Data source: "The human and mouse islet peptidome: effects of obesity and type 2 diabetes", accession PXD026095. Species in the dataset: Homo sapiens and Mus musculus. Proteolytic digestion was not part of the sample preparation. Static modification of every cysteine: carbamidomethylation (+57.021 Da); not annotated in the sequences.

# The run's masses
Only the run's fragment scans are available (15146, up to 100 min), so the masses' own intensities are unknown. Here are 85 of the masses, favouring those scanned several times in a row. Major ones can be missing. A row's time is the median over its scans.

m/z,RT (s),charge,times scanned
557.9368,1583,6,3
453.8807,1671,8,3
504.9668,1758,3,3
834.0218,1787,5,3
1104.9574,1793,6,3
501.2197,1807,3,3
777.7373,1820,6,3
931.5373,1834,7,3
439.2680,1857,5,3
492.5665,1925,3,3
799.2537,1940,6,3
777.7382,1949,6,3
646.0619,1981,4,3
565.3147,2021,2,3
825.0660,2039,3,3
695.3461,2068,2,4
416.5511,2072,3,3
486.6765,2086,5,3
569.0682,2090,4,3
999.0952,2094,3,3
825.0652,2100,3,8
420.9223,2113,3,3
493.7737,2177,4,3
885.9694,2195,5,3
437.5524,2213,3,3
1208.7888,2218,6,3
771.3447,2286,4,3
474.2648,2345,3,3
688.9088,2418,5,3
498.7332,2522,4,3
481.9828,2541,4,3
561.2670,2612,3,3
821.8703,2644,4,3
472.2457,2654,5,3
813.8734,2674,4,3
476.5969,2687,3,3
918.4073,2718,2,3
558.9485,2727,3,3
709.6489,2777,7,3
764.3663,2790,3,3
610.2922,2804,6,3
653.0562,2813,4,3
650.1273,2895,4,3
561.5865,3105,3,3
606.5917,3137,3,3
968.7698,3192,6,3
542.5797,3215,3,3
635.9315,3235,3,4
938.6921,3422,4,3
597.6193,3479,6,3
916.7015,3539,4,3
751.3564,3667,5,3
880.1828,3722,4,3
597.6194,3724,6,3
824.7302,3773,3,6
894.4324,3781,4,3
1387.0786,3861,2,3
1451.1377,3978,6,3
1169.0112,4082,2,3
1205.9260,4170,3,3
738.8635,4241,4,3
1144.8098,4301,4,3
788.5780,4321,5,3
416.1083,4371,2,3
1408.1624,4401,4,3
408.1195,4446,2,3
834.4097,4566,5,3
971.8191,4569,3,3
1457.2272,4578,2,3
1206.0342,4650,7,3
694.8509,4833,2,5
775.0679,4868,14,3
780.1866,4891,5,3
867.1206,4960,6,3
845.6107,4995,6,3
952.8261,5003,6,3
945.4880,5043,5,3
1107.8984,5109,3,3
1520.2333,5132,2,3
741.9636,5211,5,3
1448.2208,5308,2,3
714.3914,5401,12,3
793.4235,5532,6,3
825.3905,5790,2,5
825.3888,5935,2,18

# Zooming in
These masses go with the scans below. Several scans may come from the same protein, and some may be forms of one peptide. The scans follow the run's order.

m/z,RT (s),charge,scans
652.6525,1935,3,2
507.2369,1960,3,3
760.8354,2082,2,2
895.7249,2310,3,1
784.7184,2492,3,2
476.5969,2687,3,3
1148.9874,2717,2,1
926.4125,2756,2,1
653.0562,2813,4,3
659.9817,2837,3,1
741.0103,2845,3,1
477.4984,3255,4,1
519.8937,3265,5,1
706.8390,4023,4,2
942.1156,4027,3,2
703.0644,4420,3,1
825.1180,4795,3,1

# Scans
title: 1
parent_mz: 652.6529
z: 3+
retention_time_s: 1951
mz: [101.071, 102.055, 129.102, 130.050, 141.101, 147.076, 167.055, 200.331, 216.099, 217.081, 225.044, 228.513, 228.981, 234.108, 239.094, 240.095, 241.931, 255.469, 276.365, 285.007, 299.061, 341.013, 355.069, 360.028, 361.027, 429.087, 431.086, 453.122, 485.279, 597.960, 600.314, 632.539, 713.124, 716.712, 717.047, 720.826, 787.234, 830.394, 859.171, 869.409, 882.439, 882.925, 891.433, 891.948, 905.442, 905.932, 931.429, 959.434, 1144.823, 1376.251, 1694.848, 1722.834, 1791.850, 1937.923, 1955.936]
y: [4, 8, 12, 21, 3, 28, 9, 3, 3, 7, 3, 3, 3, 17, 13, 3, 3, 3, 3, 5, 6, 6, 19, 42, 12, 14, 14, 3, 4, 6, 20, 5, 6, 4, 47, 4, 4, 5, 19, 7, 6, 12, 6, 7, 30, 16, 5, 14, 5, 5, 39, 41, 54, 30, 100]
Peptide: RSLQDTEEKSRSFSASQ (fairly confident)
Protein: Pro-glucagon (GCG, P01275, Homo sapiens)
Fragment annotation:
147.076  y1 +Q
234.108  y2 +S
869.409  y8
485.279  b4
600.314  b5 +D
830.394  b7 +TE
959.434  b8 +E
1722.834  b15
905.442  b16++ +S
130.050  y1-NH3
216.099  y2-H2O
217.081  y2-NH3
891.433  y16-H2O++
1791.850  b16-H2O
1694.848  a15
1955.936  precursor
101.071  imm. Q
102.055  imm. E

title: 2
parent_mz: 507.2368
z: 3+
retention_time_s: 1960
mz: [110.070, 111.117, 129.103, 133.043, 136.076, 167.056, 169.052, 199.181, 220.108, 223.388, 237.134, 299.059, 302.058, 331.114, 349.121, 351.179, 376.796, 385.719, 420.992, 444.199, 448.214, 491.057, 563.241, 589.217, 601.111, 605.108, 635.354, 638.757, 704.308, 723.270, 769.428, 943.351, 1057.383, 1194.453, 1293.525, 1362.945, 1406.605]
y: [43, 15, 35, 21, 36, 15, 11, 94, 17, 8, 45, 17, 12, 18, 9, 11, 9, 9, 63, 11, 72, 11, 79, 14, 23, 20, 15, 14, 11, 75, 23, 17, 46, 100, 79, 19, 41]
Peptide: LIVHNGYCDGRSE (confident)
Protein: Retinol-binding protein 4 (RBP4, P02753, Homo sapiens)
Fragment annotation:
448.214  y4
563.241  y5 +D
723.270  y6 +C
943.351  y8 +GY
1057.383  y9 +N
1194.453  y10 +H
1293.525  y11 +V
1406.605  y12 +I
589.217  y10-NH3++
638.757  y11-NH3++
199.181  a2
237.134  int(VH)
110.070  imm. H
133.043  imm. C(cam)
136.076  imm. Y

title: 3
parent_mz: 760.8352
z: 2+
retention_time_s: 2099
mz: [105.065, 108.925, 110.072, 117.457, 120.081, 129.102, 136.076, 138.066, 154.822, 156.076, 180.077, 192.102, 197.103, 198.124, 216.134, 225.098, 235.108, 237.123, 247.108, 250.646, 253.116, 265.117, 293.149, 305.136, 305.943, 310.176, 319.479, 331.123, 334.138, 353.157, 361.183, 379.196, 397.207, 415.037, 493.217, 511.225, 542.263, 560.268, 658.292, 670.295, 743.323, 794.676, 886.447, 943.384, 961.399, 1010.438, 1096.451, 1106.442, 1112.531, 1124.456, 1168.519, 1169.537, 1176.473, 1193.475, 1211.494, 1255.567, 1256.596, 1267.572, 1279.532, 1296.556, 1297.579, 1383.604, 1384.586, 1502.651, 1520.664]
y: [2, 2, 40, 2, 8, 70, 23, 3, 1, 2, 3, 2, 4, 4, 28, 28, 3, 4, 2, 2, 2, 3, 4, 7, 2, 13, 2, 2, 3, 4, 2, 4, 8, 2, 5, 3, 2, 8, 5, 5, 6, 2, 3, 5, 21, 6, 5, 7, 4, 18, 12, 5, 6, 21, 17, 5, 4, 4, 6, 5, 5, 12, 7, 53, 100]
Peptide: HSQGTFTSDYSKY (confident)
Protein: Pro-glucagon (GCG, P01275, Homo sapiens)
Fragment annotation:
310.176  y2 +KY
397.207  y3 +S
560.268  y4 +Y
1010.438  y8
1168.519  y10 +GT
1296.556  y11 +Q
1383.604  y12 +S
225.098  b2 +HS
353.157  b3 +Q
511.225  b5 +GT
658.292  b6 +F
961.399  b9 +TSD
1124.456  b10 +Y
1211.494  b11 +S
670.295  b12++ +K
293.149  y2-NH3
379.196  y3-H2O
542.263  y4-H2O
1279.532  y11-NH3
493.217  b5-H2O
943.384  b9-H2O
1106.442  b10-H2O
1193.475  b11-H2O
197.103  a2
1520.664  precursor
198.124  int(SK-H2O)
216.134  int(SK)
110.072  imm. H
120.081  imm. F
136.076  imm. Y

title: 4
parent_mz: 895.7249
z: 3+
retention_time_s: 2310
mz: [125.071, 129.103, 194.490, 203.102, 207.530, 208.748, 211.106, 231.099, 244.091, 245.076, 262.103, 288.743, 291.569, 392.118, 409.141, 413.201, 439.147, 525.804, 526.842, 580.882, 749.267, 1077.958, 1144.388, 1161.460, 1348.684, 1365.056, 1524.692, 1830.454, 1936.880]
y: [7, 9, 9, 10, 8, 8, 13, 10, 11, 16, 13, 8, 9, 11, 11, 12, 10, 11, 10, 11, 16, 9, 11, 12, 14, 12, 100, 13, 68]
Peptide: TEEKSRSFSASQADPLSDPDQM[Oxidation]NE (tentative)
Protein: Pro-glucagon (GCG, P01275, Homo sapiens), if the peptide is right
Fragment annotation:
262.103  y2 +NE
409.141  y3 +M[Oxidation]
749.267  y6 +PDQ
1161.460  y10
231.099  b2 +TE
1524.692  b14
1936.880  b18
244.091  y2-H2O
245.076  y2-NH3
392.118  y3-NH3
203.102  a2
413.201  int(DPLS)

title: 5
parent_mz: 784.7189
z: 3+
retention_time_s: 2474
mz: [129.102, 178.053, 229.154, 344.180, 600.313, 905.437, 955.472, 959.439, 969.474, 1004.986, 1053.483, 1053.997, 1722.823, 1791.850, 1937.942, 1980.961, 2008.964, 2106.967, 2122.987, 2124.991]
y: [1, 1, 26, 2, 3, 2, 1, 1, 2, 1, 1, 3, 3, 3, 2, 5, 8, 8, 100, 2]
Compared with scan 1, the neutral mass is about 396.20 Da heavier. Recurring here: that scan's b5, b8, b15 and b16++.
Peptide: RSLQDTEEKSRSFSASQADPL (fairly confident)
Protein: Pro-glucagon (GCG, P01275, Homo sapiens)
Fragment annotation:
229.154  y2 +PL
344.180  y3 +D
600.313  b5
959.439  b8 +TEE
1722.823  b15
905.437  b16++ +S
1937.942  b17 +Q
969.474  b17++
2008.964  b18 +A
1004.986  b18++
1791.850  b16-H2O
2106.967  b19-NH3
1053.483  b19-H2O++
1053.997  b19-NH3++
1980.961  a18

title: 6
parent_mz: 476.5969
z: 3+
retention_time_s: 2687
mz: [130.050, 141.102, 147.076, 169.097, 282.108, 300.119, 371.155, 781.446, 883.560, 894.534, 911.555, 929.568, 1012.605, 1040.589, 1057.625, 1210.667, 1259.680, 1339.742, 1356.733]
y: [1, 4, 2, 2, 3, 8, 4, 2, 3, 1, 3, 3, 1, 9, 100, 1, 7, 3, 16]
Peptide: APSDPRLRQFLQ (fairly confident)
Protein: Somatostatin (SST, P61278, Homo sapiens)
Fragment annotation:
147.076  y1 +Q
1057.625  y8
1259.680  y10 +SD
1356.733  y11 +P
169.097  b2 +AP
371.155  b4 +SD
130.050  y1-NH3
1040.589  y8-NH3
141.102  a2
282.108  int(PSD-H2O)
300.119  int(PSD)

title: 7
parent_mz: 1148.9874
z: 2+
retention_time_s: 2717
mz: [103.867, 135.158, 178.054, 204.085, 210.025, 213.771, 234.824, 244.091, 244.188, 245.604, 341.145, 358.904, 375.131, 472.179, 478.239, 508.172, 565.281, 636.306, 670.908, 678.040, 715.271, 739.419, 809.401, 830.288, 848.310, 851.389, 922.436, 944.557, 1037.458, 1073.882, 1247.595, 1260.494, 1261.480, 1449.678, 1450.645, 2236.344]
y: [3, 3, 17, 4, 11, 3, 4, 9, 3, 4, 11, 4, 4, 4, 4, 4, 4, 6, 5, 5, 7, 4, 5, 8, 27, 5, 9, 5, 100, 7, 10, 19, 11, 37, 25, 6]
Peptide: SRSFSASQADPLSDPDQMNED (fairly confident)
Protein: Pro-glucagon (GCG, P01275, Homo sapiens)
Fragment annotation:
508.172  y4
848.310  y7 +PDQ
1260.494  y11
478.239  b4
565.281  b5 +S
636.306  b6 +A
851.389  b8 +SQ
922.436  b9 +A
1037.458  b10 +D
1247.595  b12 +PL
1449.678  b14 +SD
830.288  y7-H2O
244.091  int(DQ)
341.145  int(PDQ)
375.131  int(DQM)
715.271  int(PDQMNE)

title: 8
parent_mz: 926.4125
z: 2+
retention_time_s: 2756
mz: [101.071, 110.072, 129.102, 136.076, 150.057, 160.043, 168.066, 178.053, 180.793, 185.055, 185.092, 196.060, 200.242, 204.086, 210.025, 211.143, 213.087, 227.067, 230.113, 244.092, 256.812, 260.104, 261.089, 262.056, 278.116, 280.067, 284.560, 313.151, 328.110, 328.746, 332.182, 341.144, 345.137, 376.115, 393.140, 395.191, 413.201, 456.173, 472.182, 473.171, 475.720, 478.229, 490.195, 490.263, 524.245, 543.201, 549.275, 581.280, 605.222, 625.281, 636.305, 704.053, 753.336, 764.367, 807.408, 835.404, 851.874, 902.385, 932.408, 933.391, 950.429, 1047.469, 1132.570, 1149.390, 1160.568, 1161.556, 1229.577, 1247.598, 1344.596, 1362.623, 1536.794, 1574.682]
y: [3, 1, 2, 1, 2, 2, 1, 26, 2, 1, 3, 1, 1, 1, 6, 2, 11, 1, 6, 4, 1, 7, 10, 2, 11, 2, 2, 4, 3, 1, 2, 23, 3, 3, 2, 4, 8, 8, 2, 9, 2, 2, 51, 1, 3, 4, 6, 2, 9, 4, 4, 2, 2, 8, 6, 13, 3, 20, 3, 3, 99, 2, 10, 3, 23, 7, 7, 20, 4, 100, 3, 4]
Peptide: RSFSASQADPLSDPDQM (confident)
Protein: Pro-glucagon (GCG, P01275, Homo sapiens)
Fragment annotation:
150.057  y1 +M
278.116  y2 +Q
393.140  y3 +D
490.195  y4 +P
605.222  y5 +D
902.385  y8 +PLS
549.275  b5
636.305  b6 +S
764.367  b7 +Q
835.404  b8 +A
950.429  b9 +D
475.720  b9++
1047.469  b10 +P
524.245  b10++
1160.568  b11 +L
1247.598  b12 +S
1362.623  b13 +D
1574.682  b15 +PD
851.874  b16++ +Q
260.104  y2-H2O
261.089  y2-NH3
376.115  y3-NH3
472.182  y4-H2O
473.171  y4-NH3
932.408  b9-H2O
933.391  b9-NH3
1229.577  b12-H2O
1344.596  b13-H2O
807.408  a8
1132.570  a11
185.092  int(DP-CO)
211.143  int(PL)
213.087  int(DP)
244.092  int(DQ)
328.110  int(DPD)
341.144  int(PDQ)
413.201  int(DPLS)
456.173  int(DPDQ)
625.281  int(PLSDPD)
101.071  imm. Q

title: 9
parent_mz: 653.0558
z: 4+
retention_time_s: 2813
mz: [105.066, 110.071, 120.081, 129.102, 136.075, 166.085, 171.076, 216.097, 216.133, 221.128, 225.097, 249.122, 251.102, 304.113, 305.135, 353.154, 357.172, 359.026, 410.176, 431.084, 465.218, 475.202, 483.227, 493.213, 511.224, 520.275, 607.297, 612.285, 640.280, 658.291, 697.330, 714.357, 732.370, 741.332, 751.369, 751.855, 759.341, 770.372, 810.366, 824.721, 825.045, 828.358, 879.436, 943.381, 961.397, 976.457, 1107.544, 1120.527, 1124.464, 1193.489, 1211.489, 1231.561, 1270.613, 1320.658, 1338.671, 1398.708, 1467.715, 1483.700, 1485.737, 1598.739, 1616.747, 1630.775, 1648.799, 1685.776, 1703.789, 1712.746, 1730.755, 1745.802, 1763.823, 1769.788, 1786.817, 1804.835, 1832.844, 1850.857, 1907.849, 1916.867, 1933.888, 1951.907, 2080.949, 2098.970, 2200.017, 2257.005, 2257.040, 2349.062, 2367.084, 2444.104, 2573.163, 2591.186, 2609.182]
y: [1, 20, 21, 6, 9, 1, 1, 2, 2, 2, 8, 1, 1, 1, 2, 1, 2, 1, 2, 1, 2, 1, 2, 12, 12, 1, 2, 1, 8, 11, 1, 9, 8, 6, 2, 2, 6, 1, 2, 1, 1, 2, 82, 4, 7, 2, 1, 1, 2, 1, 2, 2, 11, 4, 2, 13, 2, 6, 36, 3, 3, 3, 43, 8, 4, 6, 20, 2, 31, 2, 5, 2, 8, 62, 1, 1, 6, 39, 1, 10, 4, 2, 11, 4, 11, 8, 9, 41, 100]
Compared with scan 3, the neutral mass is about 1088.54 Da heavier. Recurring here: that scan's b2, b3, b5, b6, b9, b10 and b11. Moved by the same mass: that scan's y2 to 1398.708 (y11 here), y3 to 1485.737 (y12 here), y4 to 1648.799 (y13 here), y8 to 2098.970 (y17 here), y10 to 2257.040 (y19 here).
Peptide: HSQGTFTSDYSKYLDSRRAQDF (confident)
Protein: Pro-glucagon (GCG, P01275, Homo sapiens)
Fragment annotation:
166.085  y1 +F
879.436  y7
1107.544  y9 +LD
1270.613  y10 +Y
1398.708  y11 +K
1485.737  y12 +S
1648.799  y13 +Y
1763.823  y14 +D
1850.857  y15 +S
1951.907  y16 +T
976.457  y16++
2098.970  y17 +F
2200.017  y18 +T
2257.040  y19 +G
824.721  y21+++ +SQ
225.097  b2 +HS
353.154  b3 +Q
410.176  b4 +G
511.224  b5 +T
658.291  b6 +F
759.341  b7 +T
961.397  b9 +SD
1124.464  b10 +Y
1211.489  b11 +S
1730.755  b15
2444.104  b21
1467.715  y12-H2O
1630.775  y13-H2O
1745.802  y14-H2O
1832.844  y15-H2O
1933.888  y16-H2O
2080.949  y17-H2O
2367.084  y20-H2O
493.213  b5-H2O
640.280  b6-H2O
741.332  b7-H2O
828.358  b8-H2O
943.381  b9-H2O
1193.489  b11-H2O
1712.746  b15-H2O
483.227  a5
2609.182  precursor
216.097  int(SQ)
216.133  int(SK)
221.128  int(TF-CO)
249.122  int(TF)
251.102  int(YS)
304.113  int(TSD)
520.275  int(KYLD)
110.071  imm. H
120.081  imm. F
136.075  imm. Y

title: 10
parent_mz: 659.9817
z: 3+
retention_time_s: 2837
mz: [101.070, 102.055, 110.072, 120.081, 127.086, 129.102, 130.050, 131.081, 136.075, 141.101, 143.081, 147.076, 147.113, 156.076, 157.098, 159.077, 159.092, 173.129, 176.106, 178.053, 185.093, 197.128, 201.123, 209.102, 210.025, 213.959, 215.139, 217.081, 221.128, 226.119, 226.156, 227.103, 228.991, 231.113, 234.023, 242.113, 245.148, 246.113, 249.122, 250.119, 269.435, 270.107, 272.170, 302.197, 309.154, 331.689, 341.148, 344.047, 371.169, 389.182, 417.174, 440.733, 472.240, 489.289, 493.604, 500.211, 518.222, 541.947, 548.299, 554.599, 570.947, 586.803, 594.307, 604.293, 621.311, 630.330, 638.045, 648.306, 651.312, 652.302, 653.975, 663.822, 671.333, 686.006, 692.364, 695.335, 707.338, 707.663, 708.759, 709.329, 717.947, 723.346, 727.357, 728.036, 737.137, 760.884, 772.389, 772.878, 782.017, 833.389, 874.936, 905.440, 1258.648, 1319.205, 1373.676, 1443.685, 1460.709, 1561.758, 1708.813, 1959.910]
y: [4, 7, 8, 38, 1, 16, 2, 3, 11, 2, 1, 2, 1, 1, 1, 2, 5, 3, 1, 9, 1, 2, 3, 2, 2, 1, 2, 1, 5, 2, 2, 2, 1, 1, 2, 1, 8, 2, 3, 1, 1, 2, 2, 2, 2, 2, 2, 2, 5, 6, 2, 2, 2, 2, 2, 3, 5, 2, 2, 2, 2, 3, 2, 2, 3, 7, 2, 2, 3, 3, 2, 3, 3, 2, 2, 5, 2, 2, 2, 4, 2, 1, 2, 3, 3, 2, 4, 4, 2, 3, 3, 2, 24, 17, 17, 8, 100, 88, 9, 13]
Peptide: [Gln->pyro-Glu]-QGTFTSDYSKYLDSRRA (confident)
Protein: Pro-glucagon (GCG, P01275, Homo sapiens)
Fragment annotation:
489.289  y4
245.148  y4++
440.733  y7++ +YLD
548.299  y9++ +SK
1258.648  y10 +Y
1373.676  y11 +D
1460.709  y12 +S
1561.758  y13 +T
1708.813  y14 +F
905.440  y15++ +T
270.107  b3 +[Gln->pyro-Glu]-QGT
417.174  b4 +F
518.222  b5 +T
621.311  y10-NH3++
1443.685  y12-NH3
772.878  y13-NH3++
500.211  b5-H2O
242.113  a3
389.182  a4
653.975  precursor-H2O+++
131.081  int(GT-CO)
159.077  int(GT)
221.128  int(TF-CO)
231.113  int(TF-H2O)
249.122  int(TF)
101.070  imm. Q
120.081  imm. F
136.075  imm. Y

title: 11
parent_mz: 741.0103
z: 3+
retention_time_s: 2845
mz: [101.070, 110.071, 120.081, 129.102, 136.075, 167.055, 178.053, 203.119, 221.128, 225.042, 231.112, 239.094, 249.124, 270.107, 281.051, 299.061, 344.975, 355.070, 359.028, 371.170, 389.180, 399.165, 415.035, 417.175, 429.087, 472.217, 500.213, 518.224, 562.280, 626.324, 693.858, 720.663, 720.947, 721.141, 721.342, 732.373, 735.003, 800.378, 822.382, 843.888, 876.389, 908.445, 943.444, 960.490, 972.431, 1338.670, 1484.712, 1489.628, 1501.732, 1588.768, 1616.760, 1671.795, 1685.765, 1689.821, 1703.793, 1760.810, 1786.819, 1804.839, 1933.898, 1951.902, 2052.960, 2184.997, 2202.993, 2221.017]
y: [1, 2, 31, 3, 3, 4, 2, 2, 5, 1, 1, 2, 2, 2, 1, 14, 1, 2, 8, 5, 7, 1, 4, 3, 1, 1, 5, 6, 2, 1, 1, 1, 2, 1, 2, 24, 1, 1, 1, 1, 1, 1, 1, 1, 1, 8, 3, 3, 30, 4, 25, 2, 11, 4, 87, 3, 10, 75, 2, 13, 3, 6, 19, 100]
Relative to scan 10, the neutral mass is about 243.09 Da heavier. The peaks in common include that scan's b3, b4 and b5. Moved by the same mass, divided by the ion's charge: scan 10's y4 to 732.373 (y6 here), y7++ to 562.280 (y9++ here), y10 to 1501.732 (y12 here), y11 to 1616.760 (y13 here), y12 to 1703.793 (y14 here).
Peptide: [Gln->pyro-Glu]-QGTFTSDYSKYLDSRRAQD (confident)
Protein: Pro-glucagon (GCG, P01275, Homo sapiens)
Fragment annotation:
732.373  y6
960.490  y8 +LD
562.280  y9++ +Y
626.324  y10++ +K
1338.670  y11 +S
1501.732  y12 +Y
1616.760  y13 +D
1703.793  y14 +S
1804.839  y15 +T
1951.902  y16 +F
2052.960  y17 +T
270.107  b3 +[Gln->pyro-Glu]-QGT
417.175  b4 +F
518.224  b5 +T
1489.628  b13
472.217  y4-NH3
1484.712  y12-NH3
800.378  y13-NH3++
1685.765  y14-H2O
843.888  y14-NH3++
1786.819  y15-H2O
1933.898  y16-H2O
399.165  b4-H2O
500.213  b5-H2O
389.180  a4
735.003  precursor-H2O+++
2221.017  precursor
221.128  int(TF-CO)
231.112  int(TF-H2O)
249.124  int(TF)
101.070  imm. Q
120.081  imm. F
136.075  imm. Y

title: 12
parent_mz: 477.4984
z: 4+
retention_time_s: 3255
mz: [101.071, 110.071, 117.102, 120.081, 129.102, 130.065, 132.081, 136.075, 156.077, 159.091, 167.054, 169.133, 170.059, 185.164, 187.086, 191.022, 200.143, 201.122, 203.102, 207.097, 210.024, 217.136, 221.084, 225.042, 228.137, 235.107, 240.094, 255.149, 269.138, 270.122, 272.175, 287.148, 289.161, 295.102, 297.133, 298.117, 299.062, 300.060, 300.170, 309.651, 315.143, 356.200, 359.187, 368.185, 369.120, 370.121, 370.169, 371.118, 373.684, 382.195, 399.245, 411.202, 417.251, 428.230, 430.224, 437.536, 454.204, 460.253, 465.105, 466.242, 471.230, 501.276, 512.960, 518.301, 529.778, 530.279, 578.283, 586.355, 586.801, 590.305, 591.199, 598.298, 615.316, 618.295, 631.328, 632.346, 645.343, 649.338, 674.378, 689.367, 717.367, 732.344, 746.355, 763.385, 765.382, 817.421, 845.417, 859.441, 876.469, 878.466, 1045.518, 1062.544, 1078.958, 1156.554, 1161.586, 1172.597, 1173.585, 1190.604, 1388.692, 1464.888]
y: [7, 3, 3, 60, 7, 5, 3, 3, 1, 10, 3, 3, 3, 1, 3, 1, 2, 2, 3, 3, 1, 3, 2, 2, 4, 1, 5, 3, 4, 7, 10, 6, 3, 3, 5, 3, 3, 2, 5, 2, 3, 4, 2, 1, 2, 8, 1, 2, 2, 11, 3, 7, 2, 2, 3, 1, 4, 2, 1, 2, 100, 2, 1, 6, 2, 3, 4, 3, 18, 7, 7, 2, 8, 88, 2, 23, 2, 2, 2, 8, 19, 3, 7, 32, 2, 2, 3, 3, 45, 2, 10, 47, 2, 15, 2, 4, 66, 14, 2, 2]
Peptide: RAQDFVQWLMNTKRN (confident)
Protein: Pro-glucagon (GCG, P01275, Homo sapiens)
Fragment annotation:
289.161  y2 +RN
417.251  y3 +K
518.301  y4 +T
632.346  y5 +N
763.385  y6 +M
382.195  y6++
876.469  y7 +L
1062.544  y8 +W
1190.604  y9 +Q
645.343  y10++ +V
356.200  b3 +RAQ
471.230  b4 +D
618.295  b5 +F
309.651  b5++
717.367  b6 +V
359.187  b6++
845.417  b7 +Q
399.245  y3-H2O
501.276  y4-NH3
615.316  y5-NH3
746.355  y6-NH3
373.684  y6-NH3++
859.441  y7-NH3
430.224  y7-NH3++
1045.518  y8-NH3
1172.597  y9-H2O
1173.585  y9-NH3
586.801  y9-H2O++
454.204  b4-NH3
590.305  a5
689.367  a6
272.175  int(WL-CO)
287.148  int(QW-CO)
300.170  int(WL)
315.143  int(QW)
428.230  int(QWL)
101.071  imm. Q
120.081  imm. F
159.091  imm. W

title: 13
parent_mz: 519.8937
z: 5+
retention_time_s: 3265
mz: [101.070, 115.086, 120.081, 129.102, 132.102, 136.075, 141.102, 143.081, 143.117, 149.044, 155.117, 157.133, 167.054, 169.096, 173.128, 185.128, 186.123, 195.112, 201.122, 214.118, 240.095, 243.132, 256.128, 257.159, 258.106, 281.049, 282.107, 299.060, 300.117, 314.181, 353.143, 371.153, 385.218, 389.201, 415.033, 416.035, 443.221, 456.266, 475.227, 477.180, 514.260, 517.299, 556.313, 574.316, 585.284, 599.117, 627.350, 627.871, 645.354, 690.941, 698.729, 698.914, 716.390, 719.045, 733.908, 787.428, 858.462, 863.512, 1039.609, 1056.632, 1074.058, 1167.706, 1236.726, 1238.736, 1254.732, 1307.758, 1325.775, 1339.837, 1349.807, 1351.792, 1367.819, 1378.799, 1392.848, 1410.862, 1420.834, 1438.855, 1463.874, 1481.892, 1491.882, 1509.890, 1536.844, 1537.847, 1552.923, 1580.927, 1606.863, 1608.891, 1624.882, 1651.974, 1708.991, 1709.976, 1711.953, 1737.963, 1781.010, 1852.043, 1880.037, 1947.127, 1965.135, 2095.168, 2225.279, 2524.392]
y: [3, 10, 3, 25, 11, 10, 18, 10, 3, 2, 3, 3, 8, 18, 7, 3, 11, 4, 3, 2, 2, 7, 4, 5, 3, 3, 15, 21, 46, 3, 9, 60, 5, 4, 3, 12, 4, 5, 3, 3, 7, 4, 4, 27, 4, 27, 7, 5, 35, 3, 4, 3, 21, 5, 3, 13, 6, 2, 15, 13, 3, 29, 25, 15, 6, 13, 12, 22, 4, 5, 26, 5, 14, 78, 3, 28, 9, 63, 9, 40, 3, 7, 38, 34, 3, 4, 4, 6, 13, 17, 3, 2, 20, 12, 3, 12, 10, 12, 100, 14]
Relative to scan 6, this peptide measures about 1167.66 Da heavier. The peaks in common include scan 6's b2 and b4. Shifted by that mass: scan 6's y8 to 2225.279 (y20 here), y11 to 2524.392 (y23 here).
Peptide: APSDPRLRQFLQKSLAAAAGKQEL (confident)
Protein: Somatostatin (SST, P61278, Homo sapiens)
Fragment annotation:
132.102  y1 +L
389.201  y3 +QE
517.299  y4 +K
574.316  y5 +G
645.354  y6 +A
716.390  y7 +A
787.428  y8 +A
858.462  y9 +A
2225.279  y20
2524.392  y23 +PSD
169.096  b2 +AP
256.128  b3 +S
371.153  b4 +D
1537.847  b13
1624.882  b14 +S
1737.963  b15 +L
1880.037  b17 +AA
627.350  b17+++
243.132  y2-H2O
353.143  b4-H2O
1606.863  b14-H2O
141.102  a2
1709.976  a15
1852.043  a17
214.118  int(AAA)
257.159  int(AGK)
282.107  int(PSD-H2O)
300.117  int(PSD)
314.181  int(GKQ)
385.218  int(AGKQ)
443.221  int(GKQE)
101.070  imm. Q
120.081  imm. F

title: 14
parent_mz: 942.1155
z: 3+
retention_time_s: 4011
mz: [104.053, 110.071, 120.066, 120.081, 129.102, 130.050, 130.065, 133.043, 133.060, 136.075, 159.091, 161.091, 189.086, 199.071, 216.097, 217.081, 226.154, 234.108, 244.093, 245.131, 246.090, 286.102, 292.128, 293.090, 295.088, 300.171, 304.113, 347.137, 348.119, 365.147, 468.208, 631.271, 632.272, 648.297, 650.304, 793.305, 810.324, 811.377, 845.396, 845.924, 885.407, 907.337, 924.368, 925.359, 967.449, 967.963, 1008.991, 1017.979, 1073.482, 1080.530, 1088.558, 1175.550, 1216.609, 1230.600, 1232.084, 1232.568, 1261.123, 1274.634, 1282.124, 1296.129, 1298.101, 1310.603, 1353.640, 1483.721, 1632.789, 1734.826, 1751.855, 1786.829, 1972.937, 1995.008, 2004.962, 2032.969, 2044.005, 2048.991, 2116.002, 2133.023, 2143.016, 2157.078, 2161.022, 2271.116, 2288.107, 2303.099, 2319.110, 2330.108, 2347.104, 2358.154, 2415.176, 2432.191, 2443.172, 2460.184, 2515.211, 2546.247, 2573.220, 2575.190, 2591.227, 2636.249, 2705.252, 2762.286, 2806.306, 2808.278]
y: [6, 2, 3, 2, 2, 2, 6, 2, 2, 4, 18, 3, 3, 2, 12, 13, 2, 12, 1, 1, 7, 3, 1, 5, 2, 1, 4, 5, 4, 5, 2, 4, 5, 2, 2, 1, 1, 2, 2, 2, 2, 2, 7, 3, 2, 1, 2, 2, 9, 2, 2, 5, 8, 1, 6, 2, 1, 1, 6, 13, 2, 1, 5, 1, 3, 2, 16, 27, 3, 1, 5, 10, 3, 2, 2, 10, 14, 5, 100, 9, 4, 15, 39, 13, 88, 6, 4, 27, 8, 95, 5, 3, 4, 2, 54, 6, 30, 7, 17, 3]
Peptide: TSDYSKYLDSRRAQDFVQWLMNT (confident)
Protein: Pro-glucagon (GCG, P01275, Homo sapiens)
Fragment annotation:
120.066  y1 +T
234.108  y2 +N
365.147  y3 +M
1751.855  y14
2143.016  y17 +YLD
2271.116  y18 +K
2358.154  y19 +S
1261.123  y20++ +Y
2636.249  y21 +D
189.086  b2 +TS
304.113  b3 +D
1073.482  b9
1786.829  b15
967.449  b16++ +F
2032.969  b17 +V
2161.022  b18 +Q
2347.104  b19 +W
2460.184  b20 +L
1230.600  b20++
2591.227  b21 +M
1296.129  b21++
2705.252  b22 +N
216.097  y2-H2O
217.081  y2-NH3
347.137  y3-H2O
348.119  y3-NH3
1734.826  y14-NH3
1353.640  y22-NH3++
286.102  b3-H2O
885.407  b15-NH3++
2443.172  b20-NH3
2573.220  b21-H2O
161.091  a2
2004.962  a17
2133.023  a18
2319.110  a19
2432.191  a20
244.093  int(QD)
245.131  int(LM)
246.090  int(MN)
300.171  int(WL)
104.053  imm. M
120.081  imm. F
136.075  imm. Y
159.091  imm. W

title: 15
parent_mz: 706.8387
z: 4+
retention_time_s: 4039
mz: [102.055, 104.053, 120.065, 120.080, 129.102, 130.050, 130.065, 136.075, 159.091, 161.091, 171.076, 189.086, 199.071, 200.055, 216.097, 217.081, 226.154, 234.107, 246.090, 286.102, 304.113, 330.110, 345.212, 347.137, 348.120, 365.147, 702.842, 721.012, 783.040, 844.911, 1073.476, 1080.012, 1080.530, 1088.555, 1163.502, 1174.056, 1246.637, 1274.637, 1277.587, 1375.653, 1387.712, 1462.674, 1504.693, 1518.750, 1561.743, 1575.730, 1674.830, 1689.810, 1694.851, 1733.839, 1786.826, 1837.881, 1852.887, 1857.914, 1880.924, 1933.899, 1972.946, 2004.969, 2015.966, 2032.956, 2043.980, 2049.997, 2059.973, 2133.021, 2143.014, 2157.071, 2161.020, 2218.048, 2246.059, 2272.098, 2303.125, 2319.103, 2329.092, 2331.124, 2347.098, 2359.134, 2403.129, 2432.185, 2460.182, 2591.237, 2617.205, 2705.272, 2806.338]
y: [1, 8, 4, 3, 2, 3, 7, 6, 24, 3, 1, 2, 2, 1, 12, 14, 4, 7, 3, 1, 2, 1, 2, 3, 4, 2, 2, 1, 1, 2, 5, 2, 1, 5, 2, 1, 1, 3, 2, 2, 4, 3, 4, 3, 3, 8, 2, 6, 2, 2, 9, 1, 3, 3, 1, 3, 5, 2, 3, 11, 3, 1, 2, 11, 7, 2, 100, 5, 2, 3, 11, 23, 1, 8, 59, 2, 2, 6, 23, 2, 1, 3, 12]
Same neutral mass as scan 14, in a different charge state and at about the same time. The peaks in common include scan 14's b19, b20, b21, b22, y1, y2, y3 and y17.
Peptide: TSDYSKYLDSRRAQDFVQWLMNT (confident)
Protein: Pro-glucagon (GCG, P01275, Homo sapiens)
Fragment annotation:
120.065  y1 +T
234.107  y2 +N
365.147  y3 +M
2143.014  y17
189.086  b2 +TS
304.113  b3 +D
1073.476  b9
1786.826  b15
1933.899  b16 +F
2032.956  b17 +V
2161.020  b18 +Q
721.012  b18+++
2347.098  b19 +W
1174.056  b19++
783.040  b19+++
2460.182  b20 +L
2591.237  b21 +M
2705.272  b22 +N
102.055  y1-H2O
216.097  y2-H2O
217.081  y2-NH3
347.137  y3-H2O
348.120  y3-NH3
1733.839  y14-H2O
171.076  b2-H2O
286.102  b3-H2O
2329.092  b19-H2O
161.091  a2
2004.969  a17
2133.021  a18
2319.103  a19
2432.185  a20
246.090  int(MN)
104.053  imm. M
120.080  imm. F
136.075  imm. Y
159.091  imm. W

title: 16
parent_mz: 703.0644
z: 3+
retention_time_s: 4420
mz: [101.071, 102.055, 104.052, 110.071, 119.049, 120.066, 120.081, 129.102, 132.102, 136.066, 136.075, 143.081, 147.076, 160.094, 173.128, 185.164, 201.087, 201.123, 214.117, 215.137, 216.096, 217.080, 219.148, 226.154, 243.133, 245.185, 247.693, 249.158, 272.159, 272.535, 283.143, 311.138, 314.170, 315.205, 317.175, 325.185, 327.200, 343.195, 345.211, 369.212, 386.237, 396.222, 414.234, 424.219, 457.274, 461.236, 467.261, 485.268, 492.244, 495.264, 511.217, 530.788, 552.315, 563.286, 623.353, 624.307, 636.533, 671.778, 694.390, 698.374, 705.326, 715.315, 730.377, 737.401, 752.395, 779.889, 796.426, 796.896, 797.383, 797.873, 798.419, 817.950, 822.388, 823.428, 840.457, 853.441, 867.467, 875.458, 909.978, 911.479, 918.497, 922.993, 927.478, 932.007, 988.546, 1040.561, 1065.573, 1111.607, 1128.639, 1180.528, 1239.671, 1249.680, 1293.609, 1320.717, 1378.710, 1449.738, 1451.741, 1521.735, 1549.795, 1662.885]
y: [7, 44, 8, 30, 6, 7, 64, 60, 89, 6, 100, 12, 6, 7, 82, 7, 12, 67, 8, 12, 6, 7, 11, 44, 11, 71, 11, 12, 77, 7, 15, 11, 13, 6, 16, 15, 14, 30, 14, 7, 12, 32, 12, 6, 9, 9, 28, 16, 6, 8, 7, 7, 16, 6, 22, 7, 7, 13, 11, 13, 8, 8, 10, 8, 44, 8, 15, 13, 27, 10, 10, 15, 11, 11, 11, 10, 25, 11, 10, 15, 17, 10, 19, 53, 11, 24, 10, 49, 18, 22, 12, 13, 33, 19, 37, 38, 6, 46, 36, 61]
Peptide: SLAAAAGKQELAKYFLAELL (confident)
Protein: Somatostatin (SST, P61278, Homo sapiens)
Fragment annotation:
132.102  y1 +L
245.185  y2 +L
201.123  b2 +SL
272.159  b3 +A
343.195  b4 +A
414.234  b5 +A
485.268  b6 +A
927.478  b10
1040.561  b11 +L
1111.607  b12 +A
867.467  b17++
932.007  b18++ +E
988.546  b19++ +L
325.185  b4-H2O
396.222  b5-H2O
467.261  b6-H2O
922.993  b18-H2O++
173.128  a2
386.237  a5
457.274  a6
143.081  int(AA)
201.087  int(AE)
214.117  int(AAA)
215.137  int(EL-CO)
243.133  int(EL)
283.143  int(YF-CO)
311.138  int(YF)
314.170  int(ELA)
327.200  int(LAAA)
424.219  int(YFL)
461.236  int(FLAE)
552.315  int(KYFL)
101.071  imm. Q
102.055  imm. E
120.081  imm. F
136.075  imm. Y

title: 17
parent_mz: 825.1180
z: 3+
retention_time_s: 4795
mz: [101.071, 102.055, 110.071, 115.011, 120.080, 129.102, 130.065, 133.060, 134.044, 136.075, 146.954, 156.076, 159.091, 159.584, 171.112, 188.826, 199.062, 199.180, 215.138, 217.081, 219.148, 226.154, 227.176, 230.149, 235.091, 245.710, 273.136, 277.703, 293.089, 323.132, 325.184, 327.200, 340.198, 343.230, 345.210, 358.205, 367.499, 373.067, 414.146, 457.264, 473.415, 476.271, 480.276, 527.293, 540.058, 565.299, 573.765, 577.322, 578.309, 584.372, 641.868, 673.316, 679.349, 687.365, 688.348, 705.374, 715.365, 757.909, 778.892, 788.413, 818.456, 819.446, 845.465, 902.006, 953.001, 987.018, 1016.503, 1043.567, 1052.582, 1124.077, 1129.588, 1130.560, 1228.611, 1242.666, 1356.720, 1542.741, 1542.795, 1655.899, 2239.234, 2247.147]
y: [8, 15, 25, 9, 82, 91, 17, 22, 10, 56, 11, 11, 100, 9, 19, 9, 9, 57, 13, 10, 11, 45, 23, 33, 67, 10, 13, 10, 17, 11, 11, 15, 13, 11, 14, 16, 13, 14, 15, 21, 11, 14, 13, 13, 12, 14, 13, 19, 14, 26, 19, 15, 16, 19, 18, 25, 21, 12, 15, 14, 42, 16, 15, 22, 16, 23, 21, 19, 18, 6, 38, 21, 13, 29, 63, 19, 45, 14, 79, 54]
Peptide: ILDNLAARDFINWLIQTKITD (confident)
Protein: Pro-glucagon (GCG, P01275, Homo sapiens)
Fragment annotation:
134.044  y1 +D
235.091  y2 +T
476.271  y4 +KI
577.322  y5 +T
705.374  y6 +Q
818.456  y7 +I
953.001  y16++
2247.147  y19 +DNL
1124.077  y19++
227.176  b2 +IL
1129.588  b10
565.299  b10++
1242.666  b11 +I
1356.720  b12 +N
1542.795  b13 +W
1655.899  b14 +L
2239.234  b19
217.081  y2-H2O
687.365  y6-H2O
688.348  y6-NH3
457.264  y8-H2O++
199.180  a2
819.446  precursor-NH3+++
215.138  int(IT)
230.149  int(TK)
340.198  int(QTK-H2O)
343.230  int(TKI)
358.205  int(QTK)
527.293  int(INWL)
101.071  imm. Q
120.080  imm. F
159.091  imm. W

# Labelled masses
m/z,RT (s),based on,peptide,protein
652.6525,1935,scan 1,RSLQDTEEKSRSFSASQ,GCG
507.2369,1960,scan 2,LIVHNGYCDGRSE,RBP4
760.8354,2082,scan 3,HSQGTFTSDYSKY,GCG
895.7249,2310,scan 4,TEEKSRSFSASQADPLSDPDQM[Oxidation]NE (uncertain),"GCG, if the peptide is right"
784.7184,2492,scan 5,RSLQDTEEKSRSFSASQADPL,GCG
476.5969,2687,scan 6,APSDPRLRQFLQ,SST
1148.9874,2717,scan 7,SRSFSASQADPLSDPDQMNED,GCG
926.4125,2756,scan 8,RSFSASQADPLSDPDQM,GCG
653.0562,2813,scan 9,HSQGTFTSDYSKYLDSRRAQDF,GCG
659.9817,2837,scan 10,[Gln->pyro-Glu]-QGTFTSDYSKYLDSRRA,GCG
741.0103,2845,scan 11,[Gln->pyro-Glu]-QGTFTSDYSKYLDSRRAQD,GCG
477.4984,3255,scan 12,RAQDFVQWLMNTKRN,GCG
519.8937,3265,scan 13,APSDPRLRQFLQKSLAAAAGKQEL,SST
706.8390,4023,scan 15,TSDYSKYLDSRRAQDFVQWLMNT,GCG
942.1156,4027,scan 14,TSDYSKYLDSRRAQDFVQWLMNT,GCG
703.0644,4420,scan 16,SLAAAAGKQELAKYFLAELL,SST
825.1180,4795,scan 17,ILDNLAARDFINWLIQTKITD,GCG

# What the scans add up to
- Scans 1, 3, 5, 7, 8, 9, 10, 11, 12, 14, 15 and 17: 11 peptides of Pro-glucagon (GCG, P01275, Homo sapiens). These scans cover residues 21-50, 53-84 and 158-178 of its 180 residues. Scan 4 may belong here too.
- Scans 6, 13 and 16: 3 peptides of Somatostatin (SST, P61278, Homo sapiens). These scans cover residues 25-57 of its 116 residues.